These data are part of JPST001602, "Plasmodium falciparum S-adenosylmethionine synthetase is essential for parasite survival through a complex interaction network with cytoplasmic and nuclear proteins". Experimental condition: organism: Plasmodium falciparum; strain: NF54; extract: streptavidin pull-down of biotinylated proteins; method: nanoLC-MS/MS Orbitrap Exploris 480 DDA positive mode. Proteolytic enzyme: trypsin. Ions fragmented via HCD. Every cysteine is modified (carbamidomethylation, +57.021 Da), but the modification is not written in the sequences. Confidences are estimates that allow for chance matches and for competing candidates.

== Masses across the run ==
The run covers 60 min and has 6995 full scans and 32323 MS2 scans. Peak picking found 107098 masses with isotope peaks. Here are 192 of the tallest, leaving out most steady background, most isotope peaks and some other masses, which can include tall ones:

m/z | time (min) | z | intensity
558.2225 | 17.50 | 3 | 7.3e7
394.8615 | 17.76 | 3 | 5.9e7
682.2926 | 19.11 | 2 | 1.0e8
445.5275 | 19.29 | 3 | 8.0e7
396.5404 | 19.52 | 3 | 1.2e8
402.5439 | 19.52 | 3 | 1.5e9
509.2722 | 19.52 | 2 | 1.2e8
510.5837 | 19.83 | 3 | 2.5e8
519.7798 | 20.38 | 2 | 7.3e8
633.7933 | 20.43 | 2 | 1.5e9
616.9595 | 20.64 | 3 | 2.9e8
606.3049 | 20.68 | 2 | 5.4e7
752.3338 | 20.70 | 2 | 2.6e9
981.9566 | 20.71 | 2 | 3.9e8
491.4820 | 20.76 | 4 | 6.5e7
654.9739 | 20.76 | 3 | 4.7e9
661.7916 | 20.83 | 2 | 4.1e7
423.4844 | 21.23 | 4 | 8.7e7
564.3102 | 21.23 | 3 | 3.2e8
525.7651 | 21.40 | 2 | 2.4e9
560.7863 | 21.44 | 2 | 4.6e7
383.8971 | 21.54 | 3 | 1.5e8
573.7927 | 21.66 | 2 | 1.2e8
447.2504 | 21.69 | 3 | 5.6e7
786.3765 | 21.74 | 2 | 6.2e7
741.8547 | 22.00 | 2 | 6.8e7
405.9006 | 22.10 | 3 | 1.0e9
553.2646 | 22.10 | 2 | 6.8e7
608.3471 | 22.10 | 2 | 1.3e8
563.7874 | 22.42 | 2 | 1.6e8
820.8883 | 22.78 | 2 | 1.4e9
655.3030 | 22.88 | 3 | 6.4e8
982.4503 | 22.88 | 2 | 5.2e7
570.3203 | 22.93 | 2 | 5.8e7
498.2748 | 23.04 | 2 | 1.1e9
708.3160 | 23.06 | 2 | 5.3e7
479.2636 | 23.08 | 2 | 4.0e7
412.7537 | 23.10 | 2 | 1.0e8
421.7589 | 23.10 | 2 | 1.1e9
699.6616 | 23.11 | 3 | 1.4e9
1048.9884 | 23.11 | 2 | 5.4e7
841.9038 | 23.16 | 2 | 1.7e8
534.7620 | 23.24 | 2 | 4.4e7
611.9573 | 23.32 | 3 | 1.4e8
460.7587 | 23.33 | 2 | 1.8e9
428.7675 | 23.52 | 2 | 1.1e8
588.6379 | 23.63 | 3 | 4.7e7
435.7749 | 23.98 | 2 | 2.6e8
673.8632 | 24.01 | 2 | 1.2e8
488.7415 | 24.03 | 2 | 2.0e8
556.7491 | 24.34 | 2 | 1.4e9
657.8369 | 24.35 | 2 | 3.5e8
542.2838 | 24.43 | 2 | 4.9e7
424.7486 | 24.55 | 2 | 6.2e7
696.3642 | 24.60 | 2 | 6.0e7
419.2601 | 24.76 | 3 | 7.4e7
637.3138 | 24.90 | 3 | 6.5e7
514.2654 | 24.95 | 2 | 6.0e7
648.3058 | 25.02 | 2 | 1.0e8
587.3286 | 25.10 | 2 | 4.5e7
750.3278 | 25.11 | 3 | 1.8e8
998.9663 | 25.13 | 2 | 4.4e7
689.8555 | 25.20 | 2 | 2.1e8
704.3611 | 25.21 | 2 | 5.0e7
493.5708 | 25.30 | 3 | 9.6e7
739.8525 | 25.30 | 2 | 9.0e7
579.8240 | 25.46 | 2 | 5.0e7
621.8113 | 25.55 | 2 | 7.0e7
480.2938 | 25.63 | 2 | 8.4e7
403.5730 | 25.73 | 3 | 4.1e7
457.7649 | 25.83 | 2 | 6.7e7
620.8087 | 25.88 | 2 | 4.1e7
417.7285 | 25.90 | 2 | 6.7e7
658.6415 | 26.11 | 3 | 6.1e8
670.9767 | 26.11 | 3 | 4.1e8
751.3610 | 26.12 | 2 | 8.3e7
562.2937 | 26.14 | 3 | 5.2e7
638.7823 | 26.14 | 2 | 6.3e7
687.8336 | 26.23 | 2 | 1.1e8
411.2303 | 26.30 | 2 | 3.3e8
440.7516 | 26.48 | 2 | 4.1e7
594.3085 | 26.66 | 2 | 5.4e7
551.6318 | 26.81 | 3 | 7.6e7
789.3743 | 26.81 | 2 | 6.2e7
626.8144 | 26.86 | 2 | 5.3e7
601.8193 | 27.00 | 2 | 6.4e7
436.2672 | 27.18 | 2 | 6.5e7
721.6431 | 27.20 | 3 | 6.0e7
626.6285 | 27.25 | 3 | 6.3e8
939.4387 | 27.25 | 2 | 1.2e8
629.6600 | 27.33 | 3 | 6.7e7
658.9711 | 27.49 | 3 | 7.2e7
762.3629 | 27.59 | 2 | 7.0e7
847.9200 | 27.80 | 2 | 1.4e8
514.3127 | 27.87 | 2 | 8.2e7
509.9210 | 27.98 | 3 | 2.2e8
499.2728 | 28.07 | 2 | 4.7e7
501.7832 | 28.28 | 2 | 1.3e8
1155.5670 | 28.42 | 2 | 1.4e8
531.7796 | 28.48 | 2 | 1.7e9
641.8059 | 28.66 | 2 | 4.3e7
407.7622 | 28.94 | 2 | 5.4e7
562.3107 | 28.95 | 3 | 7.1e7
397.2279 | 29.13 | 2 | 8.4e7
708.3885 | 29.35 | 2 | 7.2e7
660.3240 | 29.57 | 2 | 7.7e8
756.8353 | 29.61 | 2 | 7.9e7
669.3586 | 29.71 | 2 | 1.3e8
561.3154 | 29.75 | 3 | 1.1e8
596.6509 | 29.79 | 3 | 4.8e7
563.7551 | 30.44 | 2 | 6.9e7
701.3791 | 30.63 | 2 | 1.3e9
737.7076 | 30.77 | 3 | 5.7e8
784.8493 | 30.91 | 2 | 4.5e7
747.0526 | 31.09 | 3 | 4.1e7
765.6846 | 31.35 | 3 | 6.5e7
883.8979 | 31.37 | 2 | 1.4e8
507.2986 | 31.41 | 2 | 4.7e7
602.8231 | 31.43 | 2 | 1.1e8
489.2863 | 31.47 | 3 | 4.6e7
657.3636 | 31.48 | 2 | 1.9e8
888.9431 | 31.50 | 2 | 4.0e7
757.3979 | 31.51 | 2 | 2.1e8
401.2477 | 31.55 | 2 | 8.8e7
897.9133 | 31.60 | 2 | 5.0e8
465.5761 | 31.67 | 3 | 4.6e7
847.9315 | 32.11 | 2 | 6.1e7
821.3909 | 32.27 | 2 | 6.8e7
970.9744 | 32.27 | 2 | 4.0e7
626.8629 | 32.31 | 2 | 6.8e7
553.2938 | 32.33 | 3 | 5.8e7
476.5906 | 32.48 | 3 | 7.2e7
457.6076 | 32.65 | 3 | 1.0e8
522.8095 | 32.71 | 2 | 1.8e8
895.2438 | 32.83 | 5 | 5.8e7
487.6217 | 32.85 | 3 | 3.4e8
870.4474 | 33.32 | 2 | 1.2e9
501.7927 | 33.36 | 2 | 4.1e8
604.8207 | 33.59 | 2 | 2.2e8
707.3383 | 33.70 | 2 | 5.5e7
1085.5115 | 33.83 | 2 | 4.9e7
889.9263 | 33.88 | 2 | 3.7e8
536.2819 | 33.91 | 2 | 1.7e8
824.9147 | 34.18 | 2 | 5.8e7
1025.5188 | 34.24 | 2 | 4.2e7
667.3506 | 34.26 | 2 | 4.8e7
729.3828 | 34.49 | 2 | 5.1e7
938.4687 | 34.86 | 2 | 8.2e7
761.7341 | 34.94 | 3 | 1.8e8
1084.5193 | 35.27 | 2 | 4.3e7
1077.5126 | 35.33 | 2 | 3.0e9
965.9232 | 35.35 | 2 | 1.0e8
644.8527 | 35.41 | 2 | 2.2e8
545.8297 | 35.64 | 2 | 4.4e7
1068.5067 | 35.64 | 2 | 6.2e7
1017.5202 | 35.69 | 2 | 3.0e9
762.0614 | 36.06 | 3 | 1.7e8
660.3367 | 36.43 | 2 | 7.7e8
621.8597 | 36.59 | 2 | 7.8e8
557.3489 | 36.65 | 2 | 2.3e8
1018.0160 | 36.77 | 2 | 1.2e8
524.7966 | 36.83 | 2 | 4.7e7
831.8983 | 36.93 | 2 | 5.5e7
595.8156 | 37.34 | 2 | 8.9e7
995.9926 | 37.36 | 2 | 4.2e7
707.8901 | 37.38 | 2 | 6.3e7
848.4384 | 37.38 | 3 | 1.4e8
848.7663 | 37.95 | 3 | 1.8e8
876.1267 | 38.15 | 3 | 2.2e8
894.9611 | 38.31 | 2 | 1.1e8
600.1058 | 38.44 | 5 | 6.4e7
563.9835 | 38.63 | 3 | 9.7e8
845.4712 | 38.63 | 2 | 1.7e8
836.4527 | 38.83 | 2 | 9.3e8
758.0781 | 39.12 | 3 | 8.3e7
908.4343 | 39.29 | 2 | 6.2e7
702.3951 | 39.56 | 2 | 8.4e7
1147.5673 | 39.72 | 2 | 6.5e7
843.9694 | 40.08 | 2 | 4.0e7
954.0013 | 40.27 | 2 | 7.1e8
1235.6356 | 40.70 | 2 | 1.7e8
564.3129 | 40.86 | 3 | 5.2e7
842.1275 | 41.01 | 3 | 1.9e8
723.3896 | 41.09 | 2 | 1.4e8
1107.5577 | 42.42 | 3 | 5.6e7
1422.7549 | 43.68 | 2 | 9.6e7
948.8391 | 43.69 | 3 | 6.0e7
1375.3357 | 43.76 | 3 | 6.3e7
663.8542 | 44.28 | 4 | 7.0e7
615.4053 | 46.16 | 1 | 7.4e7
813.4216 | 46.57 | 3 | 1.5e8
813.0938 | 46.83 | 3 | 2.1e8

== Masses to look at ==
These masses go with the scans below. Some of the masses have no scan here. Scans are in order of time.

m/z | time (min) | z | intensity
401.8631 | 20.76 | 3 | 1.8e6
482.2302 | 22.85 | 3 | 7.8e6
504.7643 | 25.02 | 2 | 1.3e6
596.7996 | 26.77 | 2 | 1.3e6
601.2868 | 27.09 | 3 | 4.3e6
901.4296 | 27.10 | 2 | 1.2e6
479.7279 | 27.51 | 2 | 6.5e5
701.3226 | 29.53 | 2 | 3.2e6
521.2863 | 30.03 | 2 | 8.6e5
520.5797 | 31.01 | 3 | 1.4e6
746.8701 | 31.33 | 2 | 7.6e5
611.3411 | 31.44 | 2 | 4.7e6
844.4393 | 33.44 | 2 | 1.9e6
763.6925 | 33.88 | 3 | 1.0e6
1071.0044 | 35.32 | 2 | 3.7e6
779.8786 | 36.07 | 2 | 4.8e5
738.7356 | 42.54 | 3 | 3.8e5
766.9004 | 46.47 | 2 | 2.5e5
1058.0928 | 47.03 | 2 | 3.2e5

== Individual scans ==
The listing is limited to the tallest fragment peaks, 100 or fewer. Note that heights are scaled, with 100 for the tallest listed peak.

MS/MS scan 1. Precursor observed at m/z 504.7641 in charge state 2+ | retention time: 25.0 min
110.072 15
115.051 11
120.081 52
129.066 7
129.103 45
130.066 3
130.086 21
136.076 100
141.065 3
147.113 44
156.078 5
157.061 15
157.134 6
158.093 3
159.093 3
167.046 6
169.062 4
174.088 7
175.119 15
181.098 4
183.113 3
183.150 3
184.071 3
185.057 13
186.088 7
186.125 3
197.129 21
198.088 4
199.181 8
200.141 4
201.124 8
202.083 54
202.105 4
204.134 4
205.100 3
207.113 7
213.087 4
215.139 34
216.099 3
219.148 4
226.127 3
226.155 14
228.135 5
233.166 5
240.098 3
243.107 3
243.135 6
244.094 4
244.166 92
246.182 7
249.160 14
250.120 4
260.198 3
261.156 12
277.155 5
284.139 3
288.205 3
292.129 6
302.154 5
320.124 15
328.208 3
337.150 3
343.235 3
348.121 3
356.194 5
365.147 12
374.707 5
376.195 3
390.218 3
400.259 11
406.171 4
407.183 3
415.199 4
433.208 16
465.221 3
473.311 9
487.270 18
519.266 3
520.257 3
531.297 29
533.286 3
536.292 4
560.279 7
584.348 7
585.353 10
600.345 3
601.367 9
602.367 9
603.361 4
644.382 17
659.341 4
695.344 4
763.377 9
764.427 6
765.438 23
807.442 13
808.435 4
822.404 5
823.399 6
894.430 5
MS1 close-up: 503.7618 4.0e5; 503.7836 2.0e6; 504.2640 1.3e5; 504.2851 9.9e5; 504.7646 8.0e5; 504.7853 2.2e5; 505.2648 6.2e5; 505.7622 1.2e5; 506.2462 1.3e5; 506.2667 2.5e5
Interpretation: SNYIMGVPK
Estimated probability: 0.99
Could also be: none
Matched peaks: {"147.113": "y1 +K", "244.166": "y2 +P", "343.235": "y3 +V", "400.259": "y4 +G", "531.297": "y5 +M", "644.382": "y6 +I", "807.442": "y7 +Y", "202.083": "b2 +SN", "365.147": "b3 +Y", "129.103": "y1-H2O", "130.086": "y1-NH3", "226.155": "y2-H2O", "184.071": "b2-H2O", "185.057": "b2-NH3", "348.121": "b3-NH3", "174.088": "a2", "337.150": "a3", "302.154": "int(IMG)", "465.221": "int(YIMG)", "136.076": "imm Y"}

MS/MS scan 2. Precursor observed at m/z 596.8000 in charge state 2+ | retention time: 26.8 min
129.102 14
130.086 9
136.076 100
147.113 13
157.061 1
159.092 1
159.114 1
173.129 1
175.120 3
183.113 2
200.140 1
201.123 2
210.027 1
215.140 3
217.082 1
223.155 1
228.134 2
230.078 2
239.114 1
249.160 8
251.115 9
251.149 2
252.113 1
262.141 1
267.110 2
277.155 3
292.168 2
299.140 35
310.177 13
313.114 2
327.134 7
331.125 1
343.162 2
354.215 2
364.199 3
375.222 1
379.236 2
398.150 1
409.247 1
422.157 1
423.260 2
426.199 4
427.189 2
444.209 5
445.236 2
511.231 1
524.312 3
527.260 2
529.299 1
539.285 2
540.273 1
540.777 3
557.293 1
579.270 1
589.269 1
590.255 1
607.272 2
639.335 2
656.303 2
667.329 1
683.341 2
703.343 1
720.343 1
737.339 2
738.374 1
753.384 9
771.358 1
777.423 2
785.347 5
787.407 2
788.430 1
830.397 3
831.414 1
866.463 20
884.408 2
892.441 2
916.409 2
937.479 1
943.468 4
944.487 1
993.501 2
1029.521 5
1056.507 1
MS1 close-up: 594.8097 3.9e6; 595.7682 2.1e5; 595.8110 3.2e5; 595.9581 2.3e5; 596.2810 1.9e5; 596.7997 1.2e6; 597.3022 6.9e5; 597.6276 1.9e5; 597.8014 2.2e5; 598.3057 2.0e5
Interpretation: YYLNDTLYK
Estimated probability: 0.99
Could also be: none
Matched peaks: {"147.113": "y1 +K", "310.177": "y2 +Y", "423.260": "y3 +L", "524.312": "y4 +T", "639.335": "y5 +D", "753.384": "y6 +N", "866.463": "y7 +L", "1029.521": "y8 +Y", "327.134": "b2 +YY", "129.102": "y1-H2O", "130.086": "y1-NH3", "292.168": "y2-H2O", "299.140": "a2", "200.140": "int(LN-CO)", "215.140": "int(TL)", "217.082": "int(DT)", "228.134": "int(LN)", "230.078": "int(ND)", "249.160": "int(YL-CO)", "277.155": "int(YL)", "313.114": "int(NDT-H2O)", "331.125": "int(NDT)", "343.162": "int(LND)", "444.209": "int(LNDT)", "136.076": "imm Y"}

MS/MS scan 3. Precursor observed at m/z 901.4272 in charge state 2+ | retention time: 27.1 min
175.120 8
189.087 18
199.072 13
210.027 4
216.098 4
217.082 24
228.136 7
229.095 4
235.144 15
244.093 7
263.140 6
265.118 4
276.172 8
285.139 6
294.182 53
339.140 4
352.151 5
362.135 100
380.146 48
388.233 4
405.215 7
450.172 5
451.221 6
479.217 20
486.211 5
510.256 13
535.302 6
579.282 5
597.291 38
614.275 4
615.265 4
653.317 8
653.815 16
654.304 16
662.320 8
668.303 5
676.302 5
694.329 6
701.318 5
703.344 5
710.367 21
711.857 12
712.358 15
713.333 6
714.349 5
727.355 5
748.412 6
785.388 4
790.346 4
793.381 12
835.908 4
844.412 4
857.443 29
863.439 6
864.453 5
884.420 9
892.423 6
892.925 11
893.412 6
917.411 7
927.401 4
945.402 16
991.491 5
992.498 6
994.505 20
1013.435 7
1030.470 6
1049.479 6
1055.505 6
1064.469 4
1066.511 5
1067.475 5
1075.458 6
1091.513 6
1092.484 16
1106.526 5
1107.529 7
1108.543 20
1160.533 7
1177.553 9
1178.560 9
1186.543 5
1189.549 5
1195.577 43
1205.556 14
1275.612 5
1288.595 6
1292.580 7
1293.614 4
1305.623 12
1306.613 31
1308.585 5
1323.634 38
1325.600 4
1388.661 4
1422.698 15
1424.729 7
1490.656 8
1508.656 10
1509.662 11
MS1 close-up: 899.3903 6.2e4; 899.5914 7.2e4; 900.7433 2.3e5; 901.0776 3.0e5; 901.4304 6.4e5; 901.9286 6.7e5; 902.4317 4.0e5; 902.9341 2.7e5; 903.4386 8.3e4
Interpretation: DTYVQSNHFISSEFK
Estimated probability: 0.99
Could also be: none
Matched peaks: {"294.182": "y2 +FK", "510.256": "y4 +SE", "597.291": "y5 +S", "710.367": "y6 +I", "857.443": "y7 +F", "994.505": "y8 +H", "1108.543": "y9 +N", "1195.577": "y10 +S", "1323.634": "y11 +Q", "662.320": "y11^2", "1422.698": "y12 +V", "711.857": "y12^2", "793.381": "y13^2 +Y", "217.082": "b2 +DT", "380.146": "b3 +Y", "479.217": "b4 +V", "945.402": "b8", "1092.484": "b9 +F", "1205.556": "b10 +I", "1292.580": "b11 +S", "1508.656": "b13 +SE", "276.172": "y2-H2O", "405.215": "y3-H2O", "579.282": "y5-H2O", "1091.513": "y9-NH3", "1177.553": "y10-H2O", "1178.560": "y10-NH3", "1305.623": "y11-H2O", "1306.613": "y11-NH3", "653.317": "y11-H2O^2", "653.815": "y11-NH3^2", "703.344": "y12-NH3^2", "199.072": "b2-H2O", "362.135": "b3-H2O", "676.302": "b6-H2O", "790.346": "b7-H2O", "927.401": "b8-H2O", "1075.458": "b9-NH3", "1490.656": "b13-H2O", "189.087": "a2", "352.151": "a3", "451.221": "a4", "917.411": "a8", "892.423": "p-H2O^2", "892.925": "p-NH3^2", "216.098": "int(QS)", "228.136": "int(VQ)", "235.144": "int(YV-CO)", "263.140": "int(YV)", "265.118": "int(TY)", "339.140": "int(SNH)", "486.211": "int(SNHF)", "712.358": "y12^2 isotope", "1509.662": "b13 isotope"}

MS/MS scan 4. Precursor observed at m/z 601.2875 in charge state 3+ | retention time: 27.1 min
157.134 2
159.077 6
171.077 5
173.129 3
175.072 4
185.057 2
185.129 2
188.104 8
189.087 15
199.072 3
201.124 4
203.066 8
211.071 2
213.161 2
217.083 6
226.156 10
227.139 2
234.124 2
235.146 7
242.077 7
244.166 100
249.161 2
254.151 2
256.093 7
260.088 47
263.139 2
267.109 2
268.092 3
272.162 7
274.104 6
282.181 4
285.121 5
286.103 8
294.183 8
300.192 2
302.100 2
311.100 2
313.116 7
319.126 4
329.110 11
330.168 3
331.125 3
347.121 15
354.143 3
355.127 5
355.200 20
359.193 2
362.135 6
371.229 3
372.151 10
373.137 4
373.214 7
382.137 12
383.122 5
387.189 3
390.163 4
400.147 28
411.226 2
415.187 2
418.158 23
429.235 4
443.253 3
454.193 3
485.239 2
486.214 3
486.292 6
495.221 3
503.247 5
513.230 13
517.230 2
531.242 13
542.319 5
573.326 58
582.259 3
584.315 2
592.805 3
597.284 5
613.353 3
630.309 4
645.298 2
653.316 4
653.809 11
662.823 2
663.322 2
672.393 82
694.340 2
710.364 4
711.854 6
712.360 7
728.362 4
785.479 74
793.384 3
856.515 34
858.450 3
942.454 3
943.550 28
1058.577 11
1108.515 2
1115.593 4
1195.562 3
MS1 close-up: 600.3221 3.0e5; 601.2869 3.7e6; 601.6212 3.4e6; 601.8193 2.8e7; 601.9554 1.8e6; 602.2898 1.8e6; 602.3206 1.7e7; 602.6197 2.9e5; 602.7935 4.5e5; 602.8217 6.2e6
Same neutral mass as scan 3, in a different charge state and at about the same time. The peaks in common include scan 3's b2, y2, y5, y6, y10, y12^2 and y13^2.
Interpretation: DTYVQSNHFISSEFK
Estimated probability: 0.90
Could also be: none
Matched peaks: {"294.183": "y2 +FK", "597.284": "y5 +SSE", "710.364": "y6 +I", "1195.562": "y10", "711.854": "y12^2 +VQ", "793.384": "y13^2 +Y", "217.083": "b2 +DT", "653.316": "y11-H2O^2", "653.809": "y11-NH3^2", "199.072": "b2-H2O", "362.135": "b3-H2O", "189.087": "a2", "712.360": "y12^2 isotope"}
Likely interfering peptide: SGDSALVSLEPK, 2+, precursor 601.82. Ions: y2 244.166, b3 260.088, b4 347.121, b5 418.158, y4 486.292, b6 531.242, y5 573.326, b7 630.309, y6 672.393, y7 785.479, y8 856.515, y9 943.550, y10 1058.577, y11 1115.593

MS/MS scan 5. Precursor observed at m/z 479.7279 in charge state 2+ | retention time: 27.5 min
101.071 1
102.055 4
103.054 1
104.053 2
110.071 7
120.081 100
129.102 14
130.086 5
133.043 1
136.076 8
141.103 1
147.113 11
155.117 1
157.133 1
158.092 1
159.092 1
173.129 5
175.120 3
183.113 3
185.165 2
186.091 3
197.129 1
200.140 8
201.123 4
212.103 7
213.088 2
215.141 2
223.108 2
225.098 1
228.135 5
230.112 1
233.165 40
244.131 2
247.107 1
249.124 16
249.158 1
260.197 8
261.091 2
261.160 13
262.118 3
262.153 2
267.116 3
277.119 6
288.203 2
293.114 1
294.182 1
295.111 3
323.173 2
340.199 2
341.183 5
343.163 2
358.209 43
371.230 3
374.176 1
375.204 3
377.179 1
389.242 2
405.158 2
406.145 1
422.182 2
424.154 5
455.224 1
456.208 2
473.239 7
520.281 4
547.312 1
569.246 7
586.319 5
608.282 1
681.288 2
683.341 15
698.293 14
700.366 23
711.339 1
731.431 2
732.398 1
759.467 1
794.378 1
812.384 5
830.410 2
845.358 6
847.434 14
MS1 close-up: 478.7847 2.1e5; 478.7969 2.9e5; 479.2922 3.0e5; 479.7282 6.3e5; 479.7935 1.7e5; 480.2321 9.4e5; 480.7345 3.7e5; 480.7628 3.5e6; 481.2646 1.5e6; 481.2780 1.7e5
Interpretation: LFEFCSR
Estimated probability: 0.99
Could also be: none
Matched peaks: {"175.120": "y1 +R", "262.153": "y2 +S", "422.182": "y3 +C", "569.246": "y4 +F", "698.293": "y5 +E", "845.358": "y6 +F", "261.160": "b2 +LF", "158.092": "y1-NH3", "405.158": "y3-NH3", "233.165": "a2", "102.055": "imm E", "120.081": "imm F", "133.043": "imm C(cam)"}

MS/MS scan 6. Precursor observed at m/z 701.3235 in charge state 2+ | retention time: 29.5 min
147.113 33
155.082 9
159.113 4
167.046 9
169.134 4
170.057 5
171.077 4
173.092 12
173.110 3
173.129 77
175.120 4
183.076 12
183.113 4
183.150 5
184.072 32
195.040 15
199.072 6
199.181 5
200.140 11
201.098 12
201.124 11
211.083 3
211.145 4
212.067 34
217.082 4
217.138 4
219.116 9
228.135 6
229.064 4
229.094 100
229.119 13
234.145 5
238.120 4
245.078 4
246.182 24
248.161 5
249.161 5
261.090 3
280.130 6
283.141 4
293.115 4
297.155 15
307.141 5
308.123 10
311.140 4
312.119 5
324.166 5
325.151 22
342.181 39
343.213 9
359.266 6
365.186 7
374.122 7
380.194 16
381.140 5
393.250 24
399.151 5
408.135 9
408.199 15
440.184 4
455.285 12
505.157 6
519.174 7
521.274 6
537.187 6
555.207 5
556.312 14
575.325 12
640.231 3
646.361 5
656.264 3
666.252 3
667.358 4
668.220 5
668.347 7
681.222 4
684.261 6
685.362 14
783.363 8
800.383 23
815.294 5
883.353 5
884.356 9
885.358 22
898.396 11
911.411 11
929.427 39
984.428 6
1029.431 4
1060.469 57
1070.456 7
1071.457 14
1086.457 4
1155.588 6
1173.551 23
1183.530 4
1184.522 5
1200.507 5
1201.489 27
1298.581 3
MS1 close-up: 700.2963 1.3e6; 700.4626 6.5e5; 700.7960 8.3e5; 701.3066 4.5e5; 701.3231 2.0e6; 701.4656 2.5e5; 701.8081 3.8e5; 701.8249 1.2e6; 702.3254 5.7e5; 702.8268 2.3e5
Interpretation: NNLMEDEYFVK
Estimated probability: 0.99
Could also be: none
Matched peaks: {"147.113": "y1 +K", "246.182": "y2 +V", "393.250": "y3 +F", "556.312": "y4 +Y", "685.362": "y5 +E", "800.383": "y6 +D", "929.427": "y7 +E", "1060.469": "y8 +M", "1173.551": "y9 +L", "229.094": "b2 +NN", "342.181": "b3 +L", "783.363": "y6-NH3", "911.411": "y7-H2O", "211.083": "b2-H2O", "212.067": "b2-NH3", "324.166": "b3-H2O", "325.151": "b3-NH3", "201.098": "a2", "200.140": "int(NL-CO)", "217.082": "int(ED-CO)", "228.135": "int(NL)", "245.078": "int(ED)", "261.090": "int(ME)", "293.115": "int(EY)", "311.140": "int(YF)", "374.122": "int(EDE)", "440.184": "int(EYF)", "537.187": "int(EDEY)", "555.207": "int(DEYF)"}

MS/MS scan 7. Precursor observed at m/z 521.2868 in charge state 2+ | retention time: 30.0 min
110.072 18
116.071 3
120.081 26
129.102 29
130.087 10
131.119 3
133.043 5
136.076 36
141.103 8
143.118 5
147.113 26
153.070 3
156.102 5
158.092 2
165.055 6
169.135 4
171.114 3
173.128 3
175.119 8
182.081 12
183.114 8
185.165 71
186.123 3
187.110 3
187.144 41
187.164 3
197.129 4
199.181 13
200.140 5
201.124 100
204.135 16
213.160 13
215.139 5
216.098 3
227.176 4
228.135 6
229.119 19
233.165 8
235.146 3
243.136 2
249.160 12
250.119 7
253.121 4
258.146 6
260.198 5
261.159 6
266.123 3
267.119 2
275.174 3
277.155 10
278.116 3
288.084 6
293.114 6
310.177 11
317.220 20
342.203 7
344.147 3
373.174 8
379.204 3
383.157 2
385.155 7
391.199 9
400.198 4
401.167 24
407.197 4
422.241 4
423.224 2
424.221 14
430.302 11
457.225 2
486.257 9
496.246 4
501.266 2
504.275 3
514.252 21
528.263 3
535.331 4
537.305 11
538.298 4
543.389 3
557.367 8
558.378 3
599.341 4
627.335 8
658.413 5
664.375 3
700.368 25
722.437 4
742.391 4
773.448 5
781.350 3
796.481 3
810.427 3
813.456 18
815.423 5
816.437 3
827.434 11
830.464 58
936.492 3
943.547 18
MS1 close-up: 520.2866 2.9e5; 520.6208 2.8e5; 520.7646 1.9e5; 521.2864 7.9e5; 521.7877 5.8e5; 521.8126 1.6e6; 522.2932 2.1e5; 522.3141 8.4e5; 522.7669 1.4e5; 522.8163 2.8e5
Interpretation: DIIYLNYK
Estimated probability: 0.99
Could also be: none
Matched peaks: {"147.113": "y1 +K", "310.177": "y2 +Y", "424.221": "y3 +N", "537.305": "y4 +L", "700.368": "y5 +Y", "813.456": "y6 +I", "229.119": "b2 +DI", "342.203": "b3 +I", "129.102": "y1-H2O", "130.087": "y1-NH3", "407.197": "y3-NH3", "201.124": "a2", "391.199": "int(YLN)", "136.076": "imm Y"}
Likely interfering peptide: VLGDDIIIGK, 2+, precursor 521.81. Ions: y2 204.135, b2 213.160, y3 317.220, y4 430.302, y5 543.389, y6 658.413, y7 773.448, y8 830.464, y9 943.547

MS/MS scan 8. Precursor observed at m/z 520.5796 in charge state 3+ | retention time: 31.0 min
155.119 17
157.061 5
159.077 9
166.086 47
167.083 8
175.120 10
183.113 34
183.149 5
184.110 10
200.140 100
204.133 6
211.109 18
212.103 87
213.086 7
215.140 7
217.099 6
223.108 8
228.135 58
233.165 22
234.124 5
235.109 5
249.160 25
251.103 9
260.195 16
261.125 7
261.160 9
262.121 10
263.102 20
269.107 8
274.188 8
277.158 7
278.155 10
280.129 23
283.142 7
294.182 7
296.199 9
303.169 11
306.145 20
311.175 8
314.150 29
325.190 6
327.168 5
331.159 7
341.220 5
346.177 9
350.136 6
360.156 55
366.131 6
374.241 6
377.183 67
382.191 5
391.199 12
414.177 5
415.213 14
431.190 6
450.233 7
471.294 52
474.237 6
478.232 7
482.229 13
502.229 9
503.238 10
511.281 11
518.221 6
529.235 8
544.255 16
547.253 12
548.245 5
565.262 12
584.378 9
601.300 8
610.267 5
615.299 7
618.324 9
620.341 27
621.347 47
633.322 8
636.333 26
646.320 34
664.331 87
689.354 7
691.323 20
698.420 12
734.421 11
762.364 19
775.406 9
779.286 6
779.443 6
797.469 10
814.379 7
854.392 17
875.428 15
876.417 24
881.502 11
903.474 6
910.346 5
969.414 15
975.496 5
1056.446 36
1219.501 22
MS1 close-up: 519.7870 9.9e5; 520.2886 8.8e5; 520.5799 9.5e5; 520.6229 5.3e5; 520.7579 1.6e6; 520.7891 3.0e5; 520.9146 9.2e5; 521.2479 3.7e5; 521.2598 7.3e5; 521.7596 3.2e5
Interpretation: INIYSDYFEHMK
Estimated probability: 0.99
Could also be: none
Matched peaks: {"278.155": "y2 +MK", "415.213": "y3 +H", "544.255": "y4 +E", "691.323": "y5 +F", "854.392": "y6 +Y", "969.414": "y7 +D", "1056.446": "y8 +S", "1219.501": "y9 +Y", "228.135": "b2 +IN", "341.220": "b3 +I", "261.125": "y2-NH3", "211.109": "b2-NH3", "200.140": "a2", "366.131": "int(YSD)", "391.199": "int(NIY)", "414.177": "int(FEH)"}
Likely interfering peptide: KSDFSVPNF, 2+, precursor 520.76. Ions: y1 166.086, y2 280.129, b3 331.159, y3 377.183, b4 478.232, b5 565.262, b6 664.331, b8 875.428

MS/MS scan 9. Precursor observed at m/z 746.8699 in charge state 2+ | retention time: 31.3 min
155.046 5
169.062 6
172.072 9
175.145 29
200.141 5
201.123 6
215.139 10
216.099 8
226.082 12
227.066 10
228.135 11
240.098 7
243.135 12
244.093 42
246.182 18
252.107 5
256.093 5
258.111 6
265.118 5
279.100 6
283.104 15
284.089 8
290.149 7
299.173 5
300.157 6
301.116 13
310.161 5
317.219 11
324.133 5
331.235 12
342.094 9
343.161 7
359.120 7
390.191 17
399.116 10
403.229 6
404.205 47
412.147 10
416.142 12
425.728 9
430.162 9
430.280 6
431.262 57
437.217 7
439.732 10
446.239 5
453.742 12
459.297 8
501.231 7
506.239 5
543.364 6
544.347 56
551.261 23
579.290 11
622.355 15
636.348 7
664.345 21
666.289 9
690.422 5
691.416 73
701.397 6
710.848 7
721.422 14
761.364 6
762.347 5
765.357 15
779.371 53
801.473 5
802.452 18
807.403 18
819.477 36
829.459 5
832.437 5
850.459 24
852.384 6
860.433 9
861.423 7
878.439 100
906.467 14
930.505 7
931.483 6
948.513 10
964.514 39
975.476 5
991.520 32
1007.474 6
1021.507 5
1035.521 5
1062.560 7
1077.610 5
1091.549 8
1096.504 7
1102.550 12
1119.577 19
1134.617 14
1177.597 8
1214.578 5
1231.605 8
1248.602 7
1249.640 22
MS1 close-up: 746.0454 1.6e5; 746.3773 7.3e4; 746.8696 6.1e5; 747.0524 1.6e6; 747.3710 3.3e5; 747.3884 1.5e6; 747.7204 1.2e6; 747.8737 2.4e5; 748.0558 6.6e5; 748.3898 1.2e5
Interpretation: DQDGINEVYQALK
Estimated probability: 0.99
Could also be: none
Matched peaks: {"331.235": "y3 +ALK", "459.297": "y4 +Q", "622.355": "y5 +Y", "721.422": "y6 +V", "850.459": "y7 +E", "964.514": "y8 +N", "1077.610": "y9 +I", "1134.617": "y10 +G", "1249.640": "y11 +D", "244.093": "b2 +DQ", "359.120": "b3 +D", "416.142": "b4 +G", "226.082": "b2-H2O", "227.066": "b2-NH3", "342.094": "b3-NH3", "399.116": "b4-NH3", "216.099": "a2"}

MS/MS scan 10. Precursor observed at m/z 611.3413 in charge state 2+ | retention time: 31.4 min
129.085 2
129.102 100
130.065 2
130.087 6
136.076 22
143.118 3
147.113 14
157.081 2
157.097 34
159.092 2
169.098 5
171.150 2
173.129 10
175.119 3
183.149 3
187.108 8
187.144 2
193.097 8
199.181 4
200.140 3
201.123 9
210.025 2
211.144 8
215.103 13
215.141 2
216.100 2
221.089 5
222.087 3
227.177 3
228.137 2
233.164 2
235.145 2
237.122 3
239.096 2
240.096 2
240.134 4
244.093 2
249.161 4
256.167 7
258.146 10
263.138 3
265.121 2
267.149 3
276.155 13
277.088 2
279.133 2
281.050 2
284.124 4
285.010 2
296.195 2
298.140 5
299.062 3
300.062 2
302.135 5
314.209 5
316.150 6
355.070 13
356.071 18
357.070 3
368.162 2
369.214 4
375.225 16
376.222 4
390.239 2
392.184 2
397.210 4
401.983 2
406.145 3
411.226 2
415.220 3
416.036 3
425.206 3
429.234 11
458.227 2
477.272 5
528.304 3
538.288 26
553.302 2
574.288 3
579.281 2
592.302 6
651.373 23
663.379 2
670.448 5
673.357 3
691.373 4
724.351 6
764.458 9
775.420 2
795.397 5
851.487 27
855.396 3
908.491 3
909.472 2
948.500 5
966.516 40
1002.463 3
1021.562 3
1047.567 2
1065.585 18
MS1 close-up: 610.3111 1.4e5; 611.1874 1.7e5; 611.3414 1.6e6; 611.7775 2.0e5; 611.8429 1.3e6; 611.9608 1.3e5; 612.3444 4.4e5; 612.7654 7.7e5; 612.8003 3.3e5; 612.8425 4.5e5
Interpretation: GVVDSIIYVEK
Estimated probability: 0.99
Could also be: none
Matched peaks: {"147.113": "y1 +K", "276.155": "y2 +E", "375.225": "y3 +V", "538.288": "y4 +Y", "651.373": "y5 +I", "764.458": "y6 +I", "851.487": "y7 +S", "966.516": "y8 +D", "1065.585": "y9 +V", "157.097": "b2 +GV", "256.167": "b3 +V", "458.227": "b5 +DS", "130.087": "y1-NH3", "258.146": "y2-H2O", "948.500": "y8-H2O", "1047.567": "y9-H2O", "553.302": "b6-H2O", "129.102": "a2", "173.129": "int(SI-CO)", "187.108": "int(VD-CO)", "199.181": "int(II-CO)", "201.123": "int(SI)", "215.103": "int(VD)", "227.177": "int(II)", "235.145": "int(YV-CO)", "263.138": "int(YV)", "284.124": "int(VDS-H2O)", "296.195": "int(SII-H2O)", "298.140": "int(DSI-H2O)", "302.135": "int(VDS)", "314.209": "int(SII)", "316.150": "int(DSI)", "376.222": "int(IYV)", "390.239": "int(IIY)", "392.184": "int(YVE)", "415.220": "int(VDSI)", "429.234": "int(DSII)", "477.272": "int(SIIY)", "136.076": "imm Y"}

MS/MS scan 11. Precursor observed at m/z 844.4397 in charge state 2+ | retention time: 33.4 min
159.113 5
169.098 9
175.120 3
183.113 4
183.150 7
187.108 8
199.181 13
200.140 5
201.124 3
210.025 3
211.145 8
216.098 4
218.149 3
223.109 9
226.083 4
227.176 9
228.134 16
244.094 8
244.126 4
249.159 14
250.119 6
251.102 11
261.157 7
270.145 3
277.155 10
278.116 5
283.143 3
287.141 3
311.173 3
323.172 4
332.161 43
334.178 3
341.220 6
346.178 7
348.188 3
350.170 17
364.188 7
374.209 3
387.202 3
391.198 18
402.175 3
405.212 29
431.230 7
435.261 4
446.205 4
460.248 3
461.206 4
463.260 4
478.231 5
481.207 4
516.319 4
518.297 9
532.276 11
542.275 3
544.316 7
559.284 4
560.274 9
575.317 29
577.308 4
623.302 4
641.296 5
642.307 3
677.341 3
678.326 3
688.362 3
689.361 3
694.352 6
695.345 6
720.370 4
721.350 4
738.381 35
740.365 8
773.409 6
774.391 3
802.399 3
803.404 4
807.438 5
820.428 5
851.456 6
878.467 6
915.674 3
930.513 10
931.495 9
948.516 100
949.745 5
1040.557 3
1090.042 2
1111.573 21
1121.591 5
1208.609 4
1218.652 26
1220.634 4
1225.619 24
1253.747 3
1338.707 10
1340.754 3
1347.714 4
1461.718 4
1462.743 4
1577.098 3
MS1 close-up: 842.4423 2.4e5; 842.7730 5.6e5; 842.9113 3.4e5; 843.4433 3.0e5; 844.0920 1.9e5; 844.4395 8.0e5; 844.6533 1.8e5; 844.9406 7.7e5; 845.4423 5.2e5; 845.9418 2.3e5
Interpretation: VSYLNYPIYGIGSNK
Estimated probability: 0.99
Could also be: none
Matched peaks: {"261.157": "y2 +NK", "348.188": "y3 +S", "405.212": "y4 +G", "518.297": "y5 +I", "575.317": "y6 +G", "738.381": "y7 +Y", "851.456": "y8 +I", "948.516": "y9 +P", "1111.573": "y10 +Y", "1225.619": "y11 +N", "1338.707": "y12 +L", "187.108": "b2 +VS", "350.170": "b3 +Y", "463.260": "b4 +L", "577.308": "b5 +N", "740.365": "b6 +Y", "244.126": "y2-NH3", "387.202": "y4-H2O", "720.370": "y7-H2O", "721.350": "y7-NH3", "930.513": "y9-H2O", "931.495": "y9-NH3", "1208.609": "y11-NH3", "169.098": "b2-H2O", "332.161": "b3-H2O", "559.284": "b5-H2O", "560.274": "b5-NH3", "159.113": "a2", "435.261": "a4", "183.150": "int(PI-CO)", "200.140": "int(LN-CO)", "211.145": "int(PI)", "223.109": "int(SY-CO)", "228.134": "int(LN)", "249.159": "int(YL-CO)", "250.119": "int(NY-CO)", "251.102": "int(SY)", "277.155": "int(YL)", "278.116": "int(NY)", "334.178": "int(IYG)", "346.178": "int(SYL-H2O)", "364.188": "int(SYL)", "374.209": "int(YPI)", "391.198": "int(YLN)", "431.230": "int(PIYG)", "478.231": "int(SYLN)", "544.316": "int(PIYGI)"}

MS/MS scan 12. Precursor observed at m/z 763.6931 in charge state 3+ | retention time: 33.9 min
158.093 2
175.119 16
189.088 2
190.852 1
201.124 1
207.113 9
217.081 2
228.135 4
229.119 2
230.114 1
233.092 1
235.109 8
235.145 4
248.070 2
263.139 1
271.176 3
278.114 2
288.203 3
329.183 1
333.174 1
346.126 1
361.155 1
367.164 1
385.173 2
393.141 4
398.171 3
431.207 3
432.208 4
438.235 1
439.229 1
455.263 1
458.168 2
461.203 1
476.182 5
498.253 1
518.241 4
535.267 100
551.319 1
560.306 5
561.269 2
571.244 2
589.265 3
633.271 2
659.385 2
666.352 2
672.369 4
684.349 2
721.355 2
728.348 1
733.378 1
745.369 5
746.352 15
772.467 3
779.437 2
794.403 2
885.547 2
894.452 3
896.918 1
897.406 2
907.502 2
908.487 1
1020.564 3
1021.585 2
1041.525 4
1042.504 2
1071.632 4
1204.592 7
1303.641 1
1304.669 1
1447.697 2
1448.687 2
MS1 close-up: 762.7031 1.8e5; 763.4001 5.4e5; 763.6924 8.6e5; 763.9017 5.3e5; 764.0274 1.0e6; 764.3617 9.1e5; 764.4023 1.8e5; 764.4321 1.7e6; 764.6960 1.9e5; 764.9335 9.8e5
Interpretation: YAYVSEEGSVYFDIDEFKK
Estimated probability: 0.90
Could also be: none
Matched peaks: {"551.319": "y4", "666.352": "y5 +D", "779.437": "y6 +I", "894.452": "y7 +D", "1041.525": "y8 +F", "1204.592": "y9 +Y", "1303.641": "y10 +V", "1447.697": "y12 +GS", "896.918": "y15^2 +SEE", "235.109": "b2 +YA", "398.171": "b3 +Y", "207.113": "a2"}

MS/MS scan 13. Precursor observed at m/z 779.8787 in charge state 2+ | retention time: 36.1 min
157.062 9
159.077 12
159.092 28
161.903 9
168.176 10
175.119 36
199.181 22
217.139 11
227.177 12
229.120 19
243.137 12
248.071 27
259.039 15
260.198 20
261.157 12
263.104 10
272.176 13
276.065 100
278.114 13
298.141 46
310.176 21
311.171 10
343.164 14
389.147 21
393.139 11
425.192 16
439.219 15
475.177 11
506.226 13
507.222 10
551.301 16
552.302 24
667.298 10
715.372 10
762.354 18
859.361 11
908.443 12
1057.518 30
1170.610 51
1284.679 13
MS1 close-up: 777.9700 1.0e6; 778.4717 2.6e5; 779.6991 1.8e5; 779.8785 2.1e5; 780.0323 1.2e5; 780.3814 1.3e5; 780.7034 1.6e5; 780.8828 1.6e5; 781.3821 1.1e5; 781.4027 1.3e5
Interpretation: DCILDNYILEYK
Estimated probability: 0.99
Could also be: none
Matched peaks: {"310.176": "y2 +YK", "439.219": "y3 +E", "552.302": "y4 +L", "1057.518": "y8", "1170.610": "y9 +L", "276.065": "b2 +DC", "389.147": "b3 +I", "248.071": "a2", "343.164": "int(LDN)", "393.139": "int(DNY)", "506.226": "int(LDNY)"}

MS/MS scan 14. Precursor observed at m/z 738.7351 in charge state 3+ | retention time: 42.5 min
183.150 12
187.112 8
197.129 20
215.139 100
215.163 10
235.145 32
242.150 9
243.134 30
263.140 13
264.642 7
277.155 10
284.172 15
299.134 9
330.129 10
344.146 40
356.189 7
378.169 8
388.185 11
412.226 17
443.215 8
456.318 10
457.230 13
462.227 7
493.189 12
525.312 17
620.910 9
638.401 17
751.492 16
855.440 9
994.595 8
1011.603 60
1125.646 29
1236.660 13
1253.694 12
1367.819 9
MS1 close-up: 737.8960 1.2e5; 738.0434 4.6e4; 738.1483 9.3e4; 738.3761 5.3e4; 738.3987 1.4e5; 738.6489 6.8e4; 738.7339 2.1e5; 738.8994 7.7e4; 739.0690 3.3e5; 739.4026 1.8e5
Interpretation: EIYVDDLLQNPYLLLQHK
Estimated probability: 0.99
Could also be: none
Matched peaks: {"284.172": "y2 +HK", "412.226": "y3 +Q", "525.312": "y4 +L", "638.401": "y5 +L", "751.492": "y6 +L", "1011.603": "y8 +PY", "1125.646": "y9 +N", "1253.694": "y10 +Q", "243.134": "b2 +EI", "1236.660": "y10-NH3", "388.185": "b3-H2O", "215.139": "a2", "235.145": "int(YV-CO)", "242.150": "int(LQ)", "263.140": "int(YV)", "277.155": "int(IY)", "330.129": "int(VDD)", "344.146": "int(DDL)", "378.169": "int(YVD)", "443.215": "int(VDDL)", "457.230": "int(DDLL)"}

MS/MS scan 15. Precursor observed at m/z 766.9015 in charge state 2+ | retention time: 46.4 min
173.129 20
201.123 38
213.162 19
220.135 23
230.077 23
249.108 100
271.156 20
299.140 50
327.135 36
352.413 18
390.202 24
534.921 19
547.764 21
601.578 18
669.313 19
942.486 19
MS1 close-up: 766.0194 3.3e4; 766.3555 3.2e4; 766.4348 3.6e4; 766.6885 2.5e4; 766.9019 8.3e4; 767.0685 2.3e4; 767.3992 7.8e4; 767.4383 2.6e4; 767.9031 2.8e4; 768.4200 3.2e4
Interpretation: YYFVDLGTILVTE
Estimated probability: 0.60
Could also be: none
Matched peaks: {"249.108": "y2 +TE", "327.135": "b2 +YY", "299.140": "a2"}

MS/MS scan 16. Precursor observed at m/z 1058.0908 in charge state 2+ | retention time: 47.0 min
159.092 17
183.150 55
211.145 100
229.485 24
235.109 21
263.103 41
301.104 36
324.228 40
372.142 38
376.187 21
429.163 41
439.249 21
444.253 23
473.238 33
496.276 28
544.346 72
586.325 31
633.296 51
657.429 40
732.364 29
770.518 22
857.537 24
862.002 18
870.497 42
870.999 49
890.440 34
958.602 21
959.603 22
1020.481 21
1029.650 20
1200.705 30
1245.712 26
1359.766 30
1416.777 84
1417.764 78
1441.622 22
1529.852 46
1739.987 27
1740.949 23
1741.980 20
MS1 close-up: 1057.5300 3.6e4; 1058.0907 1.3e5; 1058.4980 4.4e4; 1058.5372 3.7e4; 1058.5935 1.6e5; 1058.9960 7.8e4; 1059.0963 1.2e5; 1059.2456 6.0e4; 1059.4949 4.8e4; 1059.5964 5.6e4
Interpretation: FDIPLLGDNTATSIIGLNIK
Estimated probability: 0.99
Could also be: none
Matched peaks: {"544.346": "y5", "657.429": "y6 +I", "770.518": "y7 +I", "857.537": "y8 +S", "958.602": "y9 +T", "1029.650": "y10 +A", "1359.766": "y13 +DNT", "1416.777": "y14 +G", "1529.852": "y15 +L", "1739.987": "y17 +PL", "870.497": "y17^2", "263.103": "b2 +FD", "376.187": "b3 +I", "473.238": "b4 +P", "586.325": "b5 +L", "862.002": "y17-NH3^2", "235.109": "a2", "183.150": "int(IP-CO)", "211.145": "int(IP)", "324.228": "int(IPL)", "496.276": "int(PLLGD)", "870.999": "y17^2 isotope", "959.603": "y9 isotope"}

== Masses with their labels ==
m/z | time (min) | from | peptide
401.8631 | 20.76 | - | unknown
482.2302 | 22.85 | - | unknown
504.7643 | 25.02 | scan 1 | SNYIMGVPK
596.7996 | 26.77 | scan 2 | YYLNDTLYK
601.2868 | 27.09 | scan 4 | DTYVQSNHFISSEFK
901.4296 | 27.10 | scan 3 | DTYVQSNHFISSEFK
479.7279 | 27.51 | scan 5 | LFEFCSR
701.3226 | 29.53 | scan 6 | NNLMEDEYFVK
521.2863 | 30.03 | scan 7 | DIIYLNYK
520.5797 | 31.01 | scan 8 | INIYSDYFEHMK
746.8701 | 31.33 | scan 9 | DQDGINEVYQALK
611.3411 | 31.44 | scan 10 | GVVDSIIYVEK
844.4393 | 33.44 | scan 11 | VSYLNYPIYGIGSNK
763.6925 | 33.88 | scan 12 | YAYVSEEGSVYFDIDEFKK
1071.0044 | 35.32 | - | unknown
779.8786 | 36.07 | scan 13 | DCILDNYILEYK
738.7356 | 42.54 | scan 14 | EIYVDDLLQNPYLLLQHK
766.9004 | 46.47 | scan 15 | YYFVDLGTILVTE (uncertain)
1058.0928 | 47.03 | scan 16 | FDIPLLGDNTATSIIGLNIK